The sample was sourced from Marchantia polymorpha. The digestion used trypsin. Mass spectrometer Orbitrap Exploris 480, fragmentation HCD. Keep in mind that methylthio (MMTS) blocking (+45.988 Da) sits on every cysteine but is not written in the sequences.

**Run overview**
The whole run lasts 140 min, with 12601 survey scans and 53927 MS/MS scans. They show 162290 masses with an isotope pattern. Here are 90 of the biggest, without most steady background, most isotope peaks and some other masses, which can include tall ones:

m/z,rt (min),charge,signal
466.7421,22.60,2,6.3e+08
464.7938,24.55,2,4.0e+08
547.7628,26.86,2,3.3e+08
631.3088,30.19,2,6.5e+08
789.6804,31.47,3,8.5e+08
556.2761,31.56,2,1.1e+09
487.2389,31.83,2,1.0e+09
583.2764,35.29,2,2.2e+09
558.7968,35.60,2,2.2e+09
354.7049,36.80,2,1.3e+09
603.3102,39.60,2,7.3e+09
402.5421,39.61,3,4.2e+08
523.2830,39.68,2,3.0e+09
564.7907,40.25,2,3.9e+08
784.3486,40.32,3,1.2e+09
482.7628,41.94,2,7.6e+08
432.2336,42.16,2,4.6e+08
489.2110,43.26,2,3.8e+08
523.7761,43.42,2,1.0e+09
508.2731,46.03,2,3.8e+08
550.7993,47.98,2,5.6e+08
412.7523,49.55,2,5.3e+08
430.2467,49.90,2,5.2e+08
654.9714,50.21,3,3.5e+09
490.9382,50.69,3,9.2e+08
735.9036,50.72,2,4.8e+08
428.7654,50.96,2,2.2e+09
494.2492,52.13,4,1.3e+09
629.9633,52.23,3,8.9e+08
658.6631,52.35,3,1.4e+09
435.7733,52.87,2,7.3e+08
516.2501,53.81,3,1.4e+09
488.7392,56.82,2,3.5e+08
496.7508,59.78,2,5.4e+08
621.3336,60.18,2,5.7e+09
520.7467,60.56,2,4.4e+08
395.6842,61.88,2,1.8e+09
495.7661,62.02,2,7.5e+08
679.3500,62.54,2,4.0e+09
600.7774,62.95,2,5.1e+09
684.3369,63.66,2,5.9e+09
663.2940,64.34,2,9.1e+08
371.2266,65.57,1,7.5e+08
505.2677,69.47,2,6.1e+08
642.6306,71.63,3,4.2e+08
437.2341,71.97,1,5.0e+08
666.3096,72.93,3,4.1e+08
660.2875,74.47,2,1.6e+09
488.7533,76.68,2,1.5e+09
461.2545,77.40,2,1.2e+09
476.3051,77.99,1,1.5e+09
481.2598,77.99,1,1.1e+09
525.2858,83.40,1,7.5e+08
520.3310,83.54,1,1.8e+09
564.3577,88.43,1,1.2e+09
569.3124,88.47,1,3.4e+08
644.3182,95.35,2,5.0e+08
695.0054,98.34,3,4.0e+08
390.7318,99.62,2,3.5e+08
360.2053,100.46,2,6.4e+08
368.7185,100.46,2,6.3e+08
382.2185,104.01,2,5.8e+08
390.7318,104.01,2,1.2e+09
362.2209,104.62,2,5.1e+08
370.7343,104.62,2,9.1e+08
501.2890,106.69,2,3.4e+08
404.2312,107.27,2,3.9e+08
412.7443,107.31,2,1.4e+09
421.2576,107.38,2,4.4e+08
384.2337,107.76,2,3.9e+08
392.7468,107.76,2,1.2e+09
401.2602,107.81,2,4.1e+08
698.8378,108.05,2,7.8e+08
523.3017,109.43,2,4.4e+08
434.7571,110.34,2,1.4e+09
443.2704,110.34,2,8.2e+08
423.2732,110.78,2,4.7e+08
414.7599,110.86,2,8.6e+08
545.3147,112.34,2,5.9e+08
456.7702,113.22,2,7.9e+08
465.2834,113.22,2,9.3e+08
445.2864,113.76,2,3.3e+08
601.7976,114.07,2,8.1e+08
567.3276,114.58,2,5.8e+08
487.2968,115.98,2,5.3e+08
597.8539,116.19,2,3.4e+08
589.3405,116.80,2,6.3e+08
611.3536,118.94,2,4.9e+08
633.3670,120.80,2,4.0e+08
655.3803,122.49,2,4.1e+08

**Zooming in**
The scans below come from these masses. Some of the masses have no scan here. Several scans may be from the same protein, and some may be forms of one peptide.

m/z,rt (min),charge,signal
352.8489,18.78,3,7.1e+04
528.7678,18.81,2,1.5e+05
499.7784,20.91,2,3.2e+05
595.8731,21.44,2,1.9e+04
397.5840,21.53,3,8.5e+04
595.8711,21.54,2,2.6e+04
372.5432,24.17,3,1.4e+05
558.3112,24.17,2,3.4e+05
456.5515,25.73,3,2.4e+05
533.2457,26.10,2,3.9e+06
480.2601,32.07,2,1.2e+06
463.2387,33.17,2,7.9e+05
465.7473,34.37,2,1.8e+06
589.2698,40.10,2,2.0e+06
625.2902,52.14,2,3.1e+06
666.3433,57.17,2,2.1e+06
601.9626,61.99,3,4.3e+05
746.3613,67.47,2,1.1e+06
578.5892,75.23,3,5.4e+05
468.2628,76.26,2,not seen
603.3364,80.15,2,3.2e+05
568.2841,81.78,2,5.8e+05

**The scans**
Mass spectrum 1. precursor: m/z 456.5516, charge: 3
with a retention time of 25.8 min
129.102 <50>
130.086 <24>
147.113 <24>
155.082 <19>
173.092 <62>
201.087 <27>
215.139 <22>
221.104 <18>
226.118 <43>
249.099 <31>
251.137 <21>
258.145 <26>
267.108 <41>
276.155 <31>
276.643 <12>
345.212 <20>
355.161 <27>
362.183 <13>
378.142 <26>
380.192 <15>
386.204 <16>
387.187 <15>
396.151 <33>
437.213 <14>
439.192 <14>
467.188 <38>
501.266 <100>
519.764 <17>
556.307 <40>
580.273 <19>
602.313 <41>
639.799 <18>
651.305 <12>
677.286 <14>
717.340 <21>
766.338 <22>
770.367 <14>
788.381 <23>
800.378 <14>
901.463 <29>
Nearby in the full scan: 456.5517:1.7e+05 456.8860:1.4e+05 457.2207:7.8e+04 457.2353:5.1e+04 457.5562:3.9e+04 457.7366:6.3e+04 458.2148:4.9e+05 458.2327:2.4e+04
Rank 1: AEEHLADTPQEK
Posterior probability: 0.99
Ion assignments: y1-H2O+ at 129.10, y1-NH3+ at 130.09, y1+ at 147.11, a2+ at 173.09, b2+ at 201.09, internal-PQ at 226.12, internal-EH-H2O at 249.10, y4++ at 251.14, y2-H2O+ at 258.15, internal-EH at 267.11, y2+ at 276.16, internal-PQE at 355.16, internal-EHL-H2O at 362.18, internal-EEH-H2O at 378.14, internal-EHL at 380.19, y3-H2O+ at 386.20, y3-NH3+ at 387.19, internal-EEH at 396.15, internal-HLAD at 437.21, a4+ at 439.19, b4+ at 467.19, y4+ at 501.27, y9++ at 519.76, b5+ at 580.27, y5+ at 602.31, y11-H2O++ at 639.80, b6+ at 651.31, y6+ at 717.34, b7+ at 766.34, y7-H2O+ at 770.37, y7+ at 788.38, y8+ at 901.46

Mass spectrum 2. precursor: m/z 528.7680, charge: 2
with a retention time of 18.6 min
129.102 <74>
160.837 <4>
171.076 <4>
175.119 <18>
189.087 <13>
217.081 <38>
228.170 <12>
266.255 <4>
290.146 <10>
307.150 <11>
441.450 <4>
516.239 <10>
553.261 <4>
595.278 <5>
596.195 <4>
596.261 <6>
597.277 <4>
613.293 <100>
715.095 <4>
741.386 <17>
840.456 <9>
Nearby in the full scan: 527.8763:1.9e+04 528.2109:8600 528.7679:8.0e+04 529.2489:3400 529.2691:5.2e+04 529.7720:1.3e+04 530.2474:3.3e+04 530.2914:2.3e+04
Rank 1: SEVKPPEDR
Posterior probability: 0.99
Ion assignments: y1+ at 175.12, a2+ at 189.09, b2+ at 217.08, internal-VK at 228.17, y2+ at 290.15, y5++ at 307.15, y4+ at 516.24, y5-H2O+ at 595.28, y5-NH3+ at 596.26, y5+ at 613.29, y6+ at 741.39, y7+ at 840.46

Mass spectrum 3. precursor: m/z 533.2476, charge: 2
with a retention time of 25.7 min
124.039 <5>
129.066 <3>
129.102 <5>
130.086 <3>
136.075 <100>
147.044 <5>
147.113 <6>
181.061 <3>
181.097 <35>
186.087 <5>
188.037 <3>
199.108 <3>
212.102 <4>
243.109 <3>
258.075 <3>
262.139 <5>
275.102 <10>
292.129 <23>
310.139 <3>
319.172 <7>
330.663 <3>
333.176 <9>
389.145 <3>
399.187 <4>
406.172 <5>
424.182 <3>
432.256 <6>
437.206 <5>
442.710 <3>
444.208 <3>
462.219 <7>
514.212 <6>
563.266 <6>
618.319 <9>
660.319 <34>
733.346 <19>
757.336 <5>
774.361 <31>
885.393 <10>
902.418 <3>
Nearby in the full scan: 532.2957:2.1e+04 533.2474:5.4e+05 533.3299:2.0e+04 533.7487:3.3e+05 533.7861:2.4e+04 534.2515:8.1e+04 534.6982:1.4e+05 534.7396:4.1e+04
Rank 1: YQNPTEADK
Posterior probability: 0.99
Ion assignments: y1-H2O+ at 129.10, y1-NH3+ at 130.09, immonium Y at 136.08, y1+ at 147.11, internal-PT-H2O at 181.10, internal-PT at 199.11, internal-NP at 212.10, internal-QN at 243.11, y2+ at 262.14, b2-NH3+ at 275.10, b2+ at 292.13, y6++ at 330.66, y3+ at 333.18, b3-NH3+ at 389.15, internal-PTEA at 399.19, b3+ at 406.17, y8-H2O++ at 442.71, y4-H2O+ at 444.21, y4+ at 462.22, internal-PTEAD at 514.21, y5+ at 563.27, y6+ at 660.32, y7-NH3+ at 757.34, y7+ at 774.36, y8-NH3+ at 885.39, y8+ at 902.42

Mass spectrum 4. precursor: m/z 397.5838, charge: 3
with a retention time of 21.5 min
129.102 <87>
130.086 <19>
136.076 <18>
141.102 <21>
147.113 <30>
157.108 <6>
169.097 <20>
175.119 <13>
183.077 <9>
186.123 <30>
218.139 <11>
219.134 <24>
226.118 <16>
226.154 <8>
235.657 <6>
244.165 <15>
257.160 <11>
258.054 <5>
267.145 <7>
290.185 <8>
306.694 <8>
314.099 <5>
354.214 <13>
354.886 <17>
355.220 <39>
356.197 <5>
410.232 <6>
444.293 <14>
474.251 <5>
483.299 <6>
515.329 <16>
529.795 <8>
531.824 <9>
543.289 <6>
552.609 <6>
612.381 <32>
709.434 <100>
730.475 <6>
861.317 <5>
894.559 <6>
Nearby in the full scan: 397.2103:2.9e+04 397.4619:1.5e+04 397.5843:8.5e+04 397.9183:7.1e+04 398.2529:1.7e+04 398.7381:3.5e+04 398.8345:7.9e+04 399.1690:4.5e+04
Rank 1: KPAGKPPAGVLR
Posterior probability: 0.99
Ion assignments: y1-H2O+ at 157.11, b4-NH3++ at 169.10, y1+ at 175.12, internal-GK at 186.12, internal-PAG at 226.12, b2+ at 226.15, internal-AGK at 257.16, b6++ at 290.19, y6++ at 306.69, b4+ at 354.21, y11+++ at 354.89, y7++ at 355.22, y4+ at 444.29, y10++ at 483.30, y5+ at 515.33, y11++ at 531.82, y6+ at 612.38, y7+ at 709.43, y9+ at 894.56

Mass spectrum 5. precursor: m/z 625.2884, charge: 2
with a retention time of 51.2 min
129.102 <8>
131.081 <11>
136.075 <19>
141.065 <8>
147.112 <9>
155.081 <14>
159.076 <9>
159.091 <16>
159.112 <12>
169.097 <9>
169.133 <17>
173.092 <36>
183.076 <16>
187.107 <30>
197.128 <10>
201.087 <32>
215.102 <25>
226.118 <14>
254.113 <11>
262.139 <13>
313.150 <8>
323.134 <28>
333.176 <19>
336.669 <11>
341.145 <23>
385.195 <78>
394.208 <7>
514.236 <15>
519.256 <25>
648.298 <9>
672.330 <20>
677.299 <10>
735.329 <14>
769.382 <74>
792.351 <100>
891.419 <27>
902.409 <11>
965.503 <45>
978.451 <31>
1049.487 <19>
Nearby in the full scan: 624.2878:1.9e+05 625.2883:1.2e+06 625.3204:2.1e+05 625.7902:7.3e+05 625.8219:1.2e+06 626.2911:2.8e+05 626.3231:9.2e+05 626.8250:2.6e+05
Rank 1: EAASVGSEWADK
Posterior probability: 0.99
Ion assignments: y1-H2O+ at 129.10, internal-AS-CO at 131.08, internal-AS-H2O at 141.07, y1+ at 147.11, internal-AS at 159.08, immonium W at 159.09, internal-SV-CO at 159.11, internal-SV-H2O at 169.10, a2+ at 173.09, b2-H2O+ at 183.08, internal-SV at 187.11, b2+ at 201.09, b3-H2O+ at 254.11, y2+ at 262.14, y3+ at 333.18, b4-H2O+ at 341.15, y4+ at 519.26, y5+ at 648.30, y6+ at 735.33, y7+ at 792.35, y8+ at 891.42, y9+ at 978.45, y10+ at 1049.49

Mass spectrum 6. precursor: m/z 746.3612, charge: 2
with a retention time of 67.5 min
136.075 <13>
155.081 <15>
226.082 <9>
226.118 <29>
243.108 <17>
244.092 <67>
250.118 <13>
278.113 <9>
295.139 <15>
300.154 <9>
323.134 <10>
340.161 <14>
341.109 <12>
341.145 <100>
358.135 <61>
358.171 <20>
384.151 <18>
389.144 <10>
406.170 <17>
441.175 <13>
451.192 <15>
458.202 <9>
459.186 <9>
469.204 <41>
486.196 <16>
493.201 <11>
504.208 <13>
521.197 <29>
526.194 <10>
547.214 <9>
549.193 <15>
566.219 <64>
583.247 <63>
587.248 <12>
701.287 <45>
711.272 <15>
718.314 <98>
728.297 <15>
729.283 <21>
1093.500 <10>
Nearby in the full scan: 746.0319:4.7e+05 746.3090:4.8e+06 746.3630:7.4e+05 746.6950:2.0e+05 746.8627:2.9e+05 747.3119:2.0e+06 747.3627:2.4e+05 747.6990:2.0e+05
Rank 1: LGEVDAVDLSSDGSK
Posterior probability: 0.60
Ion assignments: b3+ at 300.15, y11+ at 1093.50

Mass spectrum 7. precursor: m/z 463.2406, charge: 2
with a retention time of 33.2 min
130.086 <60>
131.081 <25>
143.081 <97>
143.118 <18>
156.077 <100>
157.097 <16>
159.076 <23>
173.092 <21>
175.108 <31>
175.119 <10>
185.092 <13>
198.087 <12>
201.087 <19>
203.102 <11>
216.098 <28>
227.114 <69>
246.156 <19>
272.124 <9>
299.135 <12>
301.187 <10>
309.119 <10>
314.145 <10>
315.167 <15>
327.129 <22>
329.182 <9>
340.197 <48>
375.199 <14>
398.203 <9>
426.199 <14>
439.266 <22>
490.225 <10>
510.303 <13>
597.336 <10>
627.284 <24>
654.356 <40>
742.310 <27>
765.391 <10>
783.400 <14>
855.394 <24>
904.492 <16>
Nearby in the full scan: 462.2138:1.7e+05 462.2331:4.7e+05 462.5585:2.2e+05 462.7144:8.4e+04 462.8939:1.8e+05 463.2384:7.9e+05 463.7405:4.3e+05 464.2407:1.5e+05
Rank 1: AAEGSAVLAH
Posterior probability: 0.99
Ion assignments: internal-SA-CO at 131.08, b2+ at 143.08, y1+ at 156.08, internal-SA at 159.08, internal-AE-CO at 173.09, internal-GSA-H2O at 198.09, internal-AE at 201.09, internal-GSA at 216.10, y2+ at 227.11, b3+ at 272.12, internal-GSAV at 315.17, y3+ at 340.20, y4+ at 439.27, y5+ at 510.30, y6+ at 597.34, y7+ at 654.36, y8-H2O+ at 765.39, y8+ at 783.40

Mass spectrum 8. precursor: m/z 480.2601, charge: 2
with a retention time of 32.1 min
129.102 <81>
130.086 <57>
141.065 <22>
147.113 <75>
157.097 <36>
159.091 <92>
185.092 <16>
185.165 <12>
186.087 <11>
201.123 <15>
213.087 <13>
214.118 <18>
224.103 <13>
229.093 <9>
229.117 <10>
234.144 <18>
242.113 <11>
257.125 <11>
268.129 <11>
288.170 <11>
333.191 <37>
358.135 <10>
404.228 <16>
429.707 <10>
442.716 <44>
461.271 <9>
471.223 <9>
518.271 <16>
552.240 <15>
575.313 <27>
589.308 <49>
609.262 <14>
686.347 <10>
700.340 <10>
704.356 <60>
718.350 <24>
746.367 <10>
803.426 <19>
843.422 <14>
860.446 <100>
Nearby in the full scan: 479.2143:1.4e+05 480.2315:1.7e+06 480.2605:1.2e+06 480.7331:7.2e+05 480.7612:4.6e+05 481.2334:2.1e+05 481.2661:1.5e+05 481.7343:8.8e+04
Rank 1: VGVENNLSK
Posterior probability: 0.99
Ion assignments: a2+ at 129.10, y1-NH3+ at 130.09, y1+ at 147.11, b2+ at 157.10, internal-LS at 201.12, internal-NN at 229.09, internal-VE at 229.12, y2+ at 234.14, internal-ENN at 358.14, y4+ at 461.27, y5+ at 575.31, y6-H2O+ at 686.35, y6+ at 704.36, y7+ at 803.43, y8-NH3+ at 843.42, y8+ at 860.45

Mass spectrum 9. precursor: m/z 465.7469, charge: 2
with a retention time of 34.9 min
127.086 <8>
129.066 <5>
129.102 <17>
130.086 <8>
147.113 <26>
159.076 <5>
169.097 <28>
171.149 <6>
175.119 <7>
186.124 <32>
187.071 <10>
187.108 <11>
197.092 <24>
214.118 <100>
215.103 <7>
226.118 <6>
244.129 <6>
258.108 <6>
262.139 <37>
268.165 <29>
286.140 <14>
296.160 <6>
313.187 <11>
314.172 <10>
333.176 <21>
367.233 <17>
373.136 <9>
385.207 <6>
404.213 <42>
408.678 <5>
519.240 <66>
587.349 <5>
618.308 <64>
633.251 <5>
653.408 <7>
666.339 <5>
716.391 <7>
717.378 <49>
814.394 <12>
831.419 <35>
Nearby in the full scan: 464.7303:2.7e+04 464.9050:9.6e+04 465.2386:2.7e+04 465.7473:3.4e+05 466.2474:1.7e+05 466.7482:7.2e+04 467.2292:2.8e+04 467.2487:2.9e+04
Rank 1: VNVVDAADK
Posterior probability: 0.99
Ion assignments: y1-H2O+ at 129.10, y1-NH3+ at 130.09, y1+ at 147.11, internal-DA-CO at 159.08, a2+ at 186.12, internal-DA at 187.07, internal-VD-CO at 187.11, b2-NH3+ at 197.09, b2+ at 214.12, internal-VD at 215.10, y2-H2O+ at 244.13, internal-DAA at 258.11, y2+ at 262.14, internal-VDA at 286.14, b3-NH3+ at 296.16, b3+ at 313.19, internal-VVD at 314.17, y3+ at 333.18, internal-DAAD at 373.14, internal-VVDA at 385.21, y4+ at 404.21, y5+ at 519.24, y6+ at 618.31, y7+ at 717.38, y8-NH3+ at 814.39, y8+ at 831.42

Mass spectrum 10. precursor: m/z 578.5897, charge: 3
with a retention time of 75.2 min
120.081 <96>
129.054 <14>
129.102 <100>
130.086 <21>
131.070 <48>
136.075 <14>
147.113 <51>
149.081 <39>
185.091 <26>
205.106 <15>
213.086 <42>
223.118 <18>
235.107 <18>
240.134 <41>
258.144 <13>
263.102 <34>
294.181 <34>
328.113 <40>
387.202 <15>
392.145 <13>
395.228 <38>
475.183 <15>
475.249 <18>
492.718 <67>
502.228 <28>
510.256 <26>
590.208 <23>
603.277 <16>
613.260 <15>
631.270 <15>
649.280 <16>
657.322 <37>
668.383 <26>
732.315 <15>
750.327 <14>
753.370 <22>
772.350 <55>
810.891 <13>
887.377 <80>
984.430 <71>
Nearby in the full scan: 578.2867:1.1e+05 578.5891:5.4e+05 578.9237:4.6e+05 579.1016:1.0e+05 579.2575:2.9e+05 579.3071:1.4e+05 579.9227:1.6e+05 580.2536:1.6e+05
Rank 1: EKFDETPDDFDTFK
Posterior probability: 0.99
Ion assignments: immonium F at 120.08, y1-H2O+ at 129.10, y1-NH3+ at 130.09, y1+ at 147.11, internal-PD-CO at 185.09, internal-PD at 213.09, internal-FD-CO at 235.11, b2-H2O+ at 240.13, b2+ at 258.14, internal-FD at 263.10, y2+ at 294.18, internal-PDD at 328.11, b3-H2O+ at 387.20, internal-FDE at 392.15, y3+ at 395.23, internal-PDDF at 475.18, y8++ at 492.72, b4-H2O+ at 502.23, y4+ at 510.26, internal-PDDFD at 590.21, b5-H2O+ at 631.27, b5+ at 649.28, y5+ at 657.32, b6-H2O+ at 732.32, b6+ at 750.33, y6+ at 772.35, y7+ at 887.38, y8+ at 984.43

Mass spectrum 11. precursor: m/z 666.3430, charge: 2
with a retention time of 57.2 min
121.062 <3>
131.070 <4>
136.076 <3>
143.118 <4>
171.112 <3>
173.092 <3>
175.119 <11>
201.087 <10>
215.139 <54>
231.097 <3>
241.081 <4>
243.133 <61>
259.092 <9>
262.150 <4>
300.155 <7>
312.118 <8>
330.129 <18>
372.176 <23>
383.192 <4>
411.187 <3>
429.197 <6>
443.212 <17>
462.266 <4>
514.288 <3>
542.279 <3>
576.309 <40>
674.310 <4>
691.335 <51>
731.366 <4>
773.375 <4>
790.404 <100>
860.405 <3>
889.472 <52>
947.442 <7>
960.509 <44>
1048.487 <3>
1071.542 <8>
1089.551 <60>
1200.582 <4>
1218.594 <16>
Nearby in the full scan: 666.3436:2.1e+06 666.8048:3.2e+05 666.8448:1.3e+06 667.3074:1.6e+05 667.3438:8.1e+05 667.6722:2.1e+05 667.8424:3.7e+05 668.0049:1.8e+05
Rank 1: IEEAVVDNSLSR
Posterior probability: 0.99
Ion assignments: internal-AV-CO at 143.12, internal-AV at 171.11, internal-EA-CO at 173.09, y1+ at 175.12, internal-EA at 201.09, a2+ at 215.14, internal-EE-CO at 231.10, internal-EE-H2O at 241.08, b2+ at 243.13, internal-EE at 259.09, y2+ at 262.15, internal-EAV at 300.16, internal-EEA-H2O at 312.12, internal-EEA at 330.13, b3+ at 372.18, internal-EEAV at 429.20, b4+ at 443.21, y4+ at 462.27, a5+ at 514.29, b5+ at 542.28, y5+ at 576.31, y6-NH3+ at 674.31, y6+ at 691.34, y7-NH3+ at 773.38, y7+ at 790.40, y8+ at 889.47, y9+ at 960.51, y10-H2O+ at 1071.54, y10+ at 1089.55, y11-H2O+ at 1200.58, y11+ at 1218.59

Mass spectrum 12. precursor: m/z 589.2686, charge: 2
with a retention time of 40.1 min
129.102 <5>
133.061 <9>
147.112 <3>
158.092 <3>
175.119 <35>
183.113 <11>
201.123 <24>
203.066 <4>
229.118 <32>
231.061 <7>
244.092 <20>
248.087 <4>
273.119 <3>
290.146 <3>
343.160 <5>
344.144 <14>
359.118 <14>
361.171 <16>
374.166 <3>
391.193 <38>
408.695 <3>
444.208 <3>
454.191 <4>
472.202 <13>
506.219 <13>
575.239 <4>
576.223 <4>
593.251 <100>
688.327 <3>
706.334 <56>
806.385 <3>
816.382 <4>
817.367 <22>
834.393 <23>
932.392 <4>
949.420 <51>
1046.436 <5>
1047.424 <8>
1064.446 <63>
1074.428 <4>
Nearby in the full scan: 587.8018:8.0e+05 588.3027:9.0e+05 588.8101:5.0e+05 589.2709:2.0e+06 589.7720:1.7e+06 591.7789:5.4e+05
Rank 1: IDDQISDTDR
Posterior probability: 0.99
Ion assignments: y1-NH3+ at 158.09, y1+ at 175.12, a2+ at 201.12, internal-SD at 203.07, b2+ at 229.12, internal-DD at 231.06, internal-DQ at 244.09, y2-NH3+ at 273.12, y2+ at 290.15, b3+ at 344.14, internal-DDQ at 359.12, y3-NH3+ at 374.17, y3+ at 391.19, y7-H2O++ at 408.70, a4+ at 444.21, b4-H2O+ at 454.19, b4+ at 472.20, y4+ at 506.22, y5-H2O+ at 575.24, y5-NH3+ at 576.22, y5+ at 593.25, y6-H2O+ at 688.33, y6+ at 706.33, y7-H2O+ at 816.38, y7-NH3+ at 817.37, y7+ at 834.39, y8-NH3+ at 932.39, y8+ at 949.42, y9-H2O+ at 1046.44, y9-NH3+ at 1047.42, y9+ at 1064.45

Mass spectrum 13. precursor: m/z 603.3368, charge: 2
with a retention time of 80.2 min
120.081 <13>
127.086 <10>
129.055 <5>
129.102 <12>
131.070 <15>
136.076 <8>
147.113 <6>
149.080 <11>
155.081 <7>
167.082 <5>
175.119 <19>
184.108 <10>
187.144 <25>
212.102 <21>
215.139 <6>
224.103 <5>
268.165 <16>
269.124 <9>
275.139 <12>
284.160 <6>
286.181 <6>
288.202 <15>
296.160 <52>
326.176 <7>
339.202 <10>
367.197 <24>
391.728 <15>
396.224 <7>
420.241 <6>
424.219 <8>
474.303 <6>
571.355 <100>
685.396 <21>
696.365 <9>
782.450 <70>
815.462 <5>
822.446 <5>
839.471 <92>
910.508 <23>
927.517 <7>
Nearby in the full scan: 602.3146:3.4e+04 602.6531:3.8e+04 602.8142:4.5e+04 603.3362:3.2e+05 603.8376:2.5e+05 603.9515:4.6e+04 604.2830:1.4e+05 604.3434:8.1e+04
Rank 1: [Gln->pyro-Glu]-QALAGPNPSVIR
Posterior probability: 0.99
Ion assignments: a2+ at 155.08, y1+ at 175.12, internal-PN-CO at 184.11, internal-PN at 212.10, a3+ at 268.17, internal-GPN at 269.12, internal-PSV at 284.16, y2+ at 288.20, b3+ at 296.16, a4+ at 339.20, b4+ at 367.20, y7++ at 391.73, a5+ at 396.22, y8++ at 420.24, b5+ at 424.22, y4+ at 474.30, y5+ at 571.36, y6+ at 685.40, y7+ at 782.45, y8-NH3+ at 822.45, y8+ at 839.47, y9+ at 910.51

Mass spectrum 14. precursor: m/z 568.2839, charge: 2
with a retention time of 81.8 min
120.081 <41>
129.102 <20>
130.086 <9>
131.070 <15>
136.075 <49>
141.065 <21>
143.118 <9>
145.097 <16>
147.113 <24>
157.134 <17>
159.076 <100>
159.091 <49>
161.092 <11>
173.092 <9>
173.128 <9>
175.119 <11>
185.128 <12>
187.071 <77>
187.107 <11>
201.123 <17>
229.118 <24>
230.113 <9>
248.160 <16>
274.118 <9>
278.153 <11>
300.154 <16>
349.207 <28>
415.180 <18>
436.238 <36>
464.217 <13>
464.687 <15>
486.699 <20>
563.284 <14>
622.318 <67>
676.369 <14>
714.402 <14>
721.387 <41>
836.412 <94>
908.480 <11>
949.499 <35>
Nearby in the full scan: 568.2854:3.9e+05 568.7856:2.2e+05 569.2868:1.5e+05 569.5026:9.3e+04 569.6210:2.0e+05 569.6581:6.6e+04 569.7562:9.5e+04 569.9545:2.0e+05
Rank 1: DALDVWSTTK
Posterior probability: 0.99
Ion assignments: y1-H2O+ at 129.10, y1-NH3+ at 130.09, y1+ at 147.11, internal-AL-CO at 157.13, a2+ at 159.08, immonium W at 159.09, internal-AL at 185.13, b2+ at 187.07, internal-LD-CO at 201.12, internal-LD at 229.12, y2+ at 248.16, internal-WS at 274.12, b3+ at 300.15, y3+ at 349.21, b4+ at 415.18, y4+ at 436.24, y5+ at 622.32, y6+ at 721.39, y7+ at 836.41, y8+ at 949.50

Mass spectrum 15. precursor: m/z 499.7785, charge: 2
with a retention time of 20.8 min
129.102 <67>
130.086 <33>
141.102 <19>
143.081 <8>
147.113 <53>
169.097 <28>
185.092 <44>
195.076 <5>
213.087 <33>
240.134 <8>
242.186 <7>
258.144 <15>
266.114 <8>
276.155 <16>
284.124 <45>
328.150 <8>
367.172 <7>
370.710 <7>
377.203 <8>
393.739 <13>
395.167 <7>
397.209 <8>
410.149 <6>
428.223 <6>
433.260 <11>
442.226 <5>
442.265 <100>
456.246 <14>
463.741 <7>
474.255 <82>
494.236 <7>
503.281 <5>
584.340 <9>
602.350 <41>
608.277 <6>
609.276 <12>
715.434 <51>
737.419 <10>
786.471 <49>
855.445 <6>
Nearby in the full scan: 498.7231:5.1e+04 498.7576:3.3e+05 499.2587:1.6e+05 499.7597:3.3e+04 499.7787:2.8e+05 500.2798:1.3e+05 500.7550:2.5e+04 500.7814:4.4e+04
Rank 1: DPALKPTEK
Posterior probability: 0.99
Ion assignments: y1-H2O+ at 129.10, y1-NH3+ at 130.09, internal-PA-CO at 141.10, y1+ at 147.11, internal-PA at 169.10, a2+ at 185.09, b2-H2O+ at 195.08, b2+ at 213.09, internal-LK at 242.19, y2-H2O+ at 258.14, b3-H2O+ at 266.11, y2+ at 276.16, b3+ at 284.12, internal-PTE at 328.15, y3+ at 377.20, y7++ at 393.74, b4+ at 397.21, y8-H2O++ at 433.26, y8++ at 442.27, y4-H2O+ at 456.25, y4+ at 474.26, y5-H2O+ at 584.34, y5+ at 602.35, y6+ at 715.43, y7+ at 786.47
Another precursor seems to contribute: AADHVNLEK, 2+, precursor 498.76. Ions: b2+ at 143.08, b4+ at 395.17, b5+ at 494.24, y4+ at 503.28, b6+ at 608.28

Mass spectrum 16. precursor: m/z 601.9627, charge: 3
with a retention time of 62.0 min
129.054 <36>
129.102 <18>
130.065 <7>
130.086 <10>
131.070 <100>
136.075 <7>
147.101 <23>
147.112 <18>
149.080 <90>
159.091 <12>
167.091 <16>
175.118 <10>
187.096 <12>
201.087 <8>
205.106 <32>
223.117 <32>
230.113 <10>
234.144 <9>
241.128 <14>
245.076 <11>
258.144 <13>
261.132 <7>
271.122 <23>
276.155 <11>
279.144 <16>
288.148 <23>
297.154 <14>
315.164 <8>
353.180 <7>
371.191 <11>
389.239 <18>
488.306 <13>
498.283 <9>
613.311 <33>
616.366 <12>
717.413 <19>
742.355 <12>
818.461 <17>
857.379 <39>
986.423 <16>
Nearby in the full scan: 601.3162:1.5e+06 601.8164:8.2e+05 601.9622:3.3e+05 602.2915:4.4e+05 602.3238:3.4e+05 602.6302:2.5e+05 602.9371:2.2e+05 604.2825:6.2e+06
Rank 1: MRPLDEDETTQVLEK
Posterior probability: 0.99
Ion assignments: y1-H2O+ at 129.10, y1-NH3+ at 130.09, y1+ at 147.11, y2-H2O+ at 258.14, b2-NH3+ at 271.12, y2+ at 276.16, b2+ at 288.15, y3+ at 389.24, y4+ at 488.31, b4+ at 498.28, b5+ at 613.31, y5+ at 616.37, y6+ at 717.41, b6+ at 742.36, y7+ at 818.46, b7+ at 857.38, b8+ at 986.42

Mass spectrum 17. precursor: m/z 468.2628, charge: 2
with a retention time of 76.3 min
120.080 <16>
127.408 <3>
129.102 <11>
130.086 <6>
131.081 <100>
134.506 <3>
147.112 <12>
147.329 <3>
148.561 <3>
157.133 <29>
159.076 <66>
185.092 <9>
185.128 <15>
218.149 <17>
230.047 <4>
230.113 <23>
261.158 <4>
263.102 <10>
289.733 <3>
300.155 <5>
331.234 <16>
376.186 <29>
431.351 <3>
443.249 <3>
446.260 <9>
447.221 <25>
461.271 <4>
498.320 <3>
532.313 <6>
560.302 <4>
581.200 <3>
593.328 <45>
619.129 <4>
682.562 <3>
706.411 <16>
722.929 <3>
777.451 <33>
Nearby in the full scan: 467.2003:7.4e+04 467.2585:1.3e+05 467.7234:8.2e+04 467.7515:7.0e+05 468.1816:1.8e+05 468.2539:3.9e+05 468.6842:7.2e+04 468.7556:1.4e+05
Rank 1: SAAIFDLAK
Posterior probability: 0.99
Ion assignments: immonium F at 120.08, y1-H2O+ at 129.10, y1-NH3+ at 130.09, a2+ at 131.08, y1+ at 147.11, internal-AI-CO at 157.13, b2+ at 159.08, internal-AI at 185.13, y2+ at 218.15, b3+ at 230.11, internal-IF at 261.16, internal-FD at 263.10, internal-DLA at 300.16, y3+ at 331.23, internal-IFD at 376.19, y4+ at 446.26, internal-AIFD at 447.22, y5+ at 593.33, y6+ at 706.41, y7+ at 777.45

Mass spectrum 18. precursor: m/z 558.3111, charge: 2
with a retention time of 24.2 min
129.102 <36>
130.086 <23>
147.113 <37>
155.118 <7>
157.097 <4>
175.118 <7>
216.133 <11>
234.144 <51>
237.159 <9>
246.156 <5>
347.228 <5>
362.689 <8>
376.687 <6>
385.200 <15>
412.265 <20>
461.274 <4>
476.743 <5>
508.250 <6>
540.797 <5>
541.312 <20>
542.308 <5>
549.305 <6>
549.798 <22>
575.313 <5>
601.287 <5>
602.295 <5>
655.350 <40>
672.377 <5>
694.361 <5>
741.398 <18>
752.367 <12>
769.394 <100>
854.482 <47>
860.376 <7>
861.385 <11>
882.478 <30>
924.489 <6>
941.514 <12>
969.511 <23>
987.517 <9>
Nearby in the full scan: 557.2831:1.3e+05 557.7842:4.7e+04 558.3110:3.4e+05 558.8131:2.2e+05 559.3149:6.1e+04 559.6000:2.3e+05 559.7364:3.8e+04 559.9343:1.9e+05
Relative to scan 8, the neutral mass is about 156.10 Da heavier. The peaks in common include that scan's y1+, y2+, y4+ and y5+.
Rank 1: RVGVENNLSK
Posterior probability: 0.99
Ion assignments: y1-H2O+ at 129.10, y1-NH3+ at 130.09, y1+ at 147.11, internal-VG at 157.10, y2-H2O+ at 216.13, y2+ at 234.14, y3+ at 347.23, b7-NH3++ at 376.69, b7++ at 385.20, b4+ at 412.27, y4+ at 461.27, b9-NH3++ at 476.74, b5+ at 541.31, precursor-H2O++ at 549.31, precursor-NH3++ at 549.80, y5+ at 575.31, b6+ at 655.35, a7+ at 741.40, b7-NH3+ at 752.37, b7+ at 769.39, a8+ at 854.48, b8+ at 882.48, a9+ at 941.51, b9+ at 969.51

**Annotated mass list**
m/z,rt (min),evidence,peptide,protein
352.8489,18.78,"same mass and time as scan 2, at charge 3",SEVKPPEDR,Mechanosensitive ion channel MscS domain-containing protein (A0AAF6AQZ7)
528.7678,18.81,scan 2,SEVKPPEDR,Mechanosensitive ion channel MscS domain-containing protein (A0AAF6AQZ7)
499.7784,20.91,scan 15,DPALKPTEK,Lipoxygenase (A0A176VTJ9)
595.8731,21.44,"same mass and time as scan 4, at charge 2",KPAGKPPAGVLR,Glycylpeptide N-tetradecanoyltransferase (A0A176W3D7)
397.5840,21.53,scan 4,KPAGKPPAGVLR,Glycylpeptide N-tetradecanoyltransferase (A0A176W3D7)
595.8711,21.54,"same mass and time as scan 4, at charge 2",KPAGKPPAGVLR,Glycylpeptide N-tetradecanoyltransferase (A0A176W3D7)
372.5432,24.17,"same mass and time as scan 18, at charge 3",RVGVENNLSK,Glycylpeptide N-tetradecanoyltransferase (A0A176W3D7)
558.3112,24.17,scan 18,RVGVENNLSK,Glycylpeptide N-tetradecanoyltransferase (A0A176W3D7)
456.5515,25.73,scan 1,AEEHLADTPQEK,Uncharacterized protein (A0A176VQ56)
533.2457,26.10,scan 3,YQNPTEADK,Longin domain-containing protein (A0A176WEI0)
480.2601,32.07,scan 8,VGVENNLSK,Glycylpeptide N-tetradecanoyltransferase (A0A176W3D7)
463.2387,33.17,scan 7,AAEGSAVLAH,glutamate--tRNA ligase (A0A176VFJ1)
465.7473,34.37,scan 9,VNVVDAADK,Glutaredoxin domain-containing protein (A0A176WA22)
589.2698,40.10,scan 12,IDDQISDTDR,Lipoxygenase (A0A176VTJ9)
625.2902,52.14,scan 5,EAASVGSEWADK,Mechanosensitive ion channel MscS domain-containing protein (A0AAF6AQZ7)
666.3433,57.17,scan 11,IEEAVVDNSLSR,Uncharacterized protein (A0A176VQ56)
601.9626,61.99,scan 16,MRPLDEDETTQVLEK,PUA domain-containing protein (A0A176WJH3)
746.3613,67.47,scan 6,LGEVDAVDLSSDGSK (uncertain),"Glutaredoxin domain-containing protein (A0A176WA22), if the peptide is right"
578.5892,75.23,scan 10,EKFDETPDDFDTFK,Lipoxygenase (A0A176VTJ9)
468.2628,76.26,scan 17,SAAIFDLAK,glutamate--tRNA ligase (A0A176VFJ1)
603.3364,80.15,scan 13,[Gln->pyro-Glu]-QALAGPNPSVIR,Lipoxygenase (A0A176VTJ9)
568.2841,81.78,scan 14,DALDVWSTTK,Lipoxygenase (A0A176VTJ9)

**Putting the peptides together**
- Scans 1 and 11: 2 peptides of Uncharacterized protein (AXG93_2381s1380, A0A176VQ56). These scans cover residues 3503-3514 and 3970-3981 of its 4266 residues.
- Scans 2 and 5: 2 peptides of Mechanosensitive ion channel MscS domain-containing protein (Mp_1g16810, A0AAF6AQZ7). These scans cover residues 109-117 and 140-151 of its 525 residues.
- Scans 4, 8 and 18: 3 peptides of Glycylpeptide N-tetradecanoyltransferase (AXG93_1774s1220, A0A176W3D7). These scans cover residues 82-93 and 145-154 of its 551 residues.
- Scans 7 and 17: 2 peptides of glutamate--tRNA ligase (AXG93_1923s1220, A0A176VFJ1). These scans cover residues 400-408 and 602-611 of its 611 residues.
- Scans 10, 12, 13, 14 and 15: 5 peptides of Lipoxygenase (AXG93_4776s1140, A0A176VTJ9). These scans cover residues 228-237, 366-379, 395-403, 455-466 and 730-739 of its 955 residues.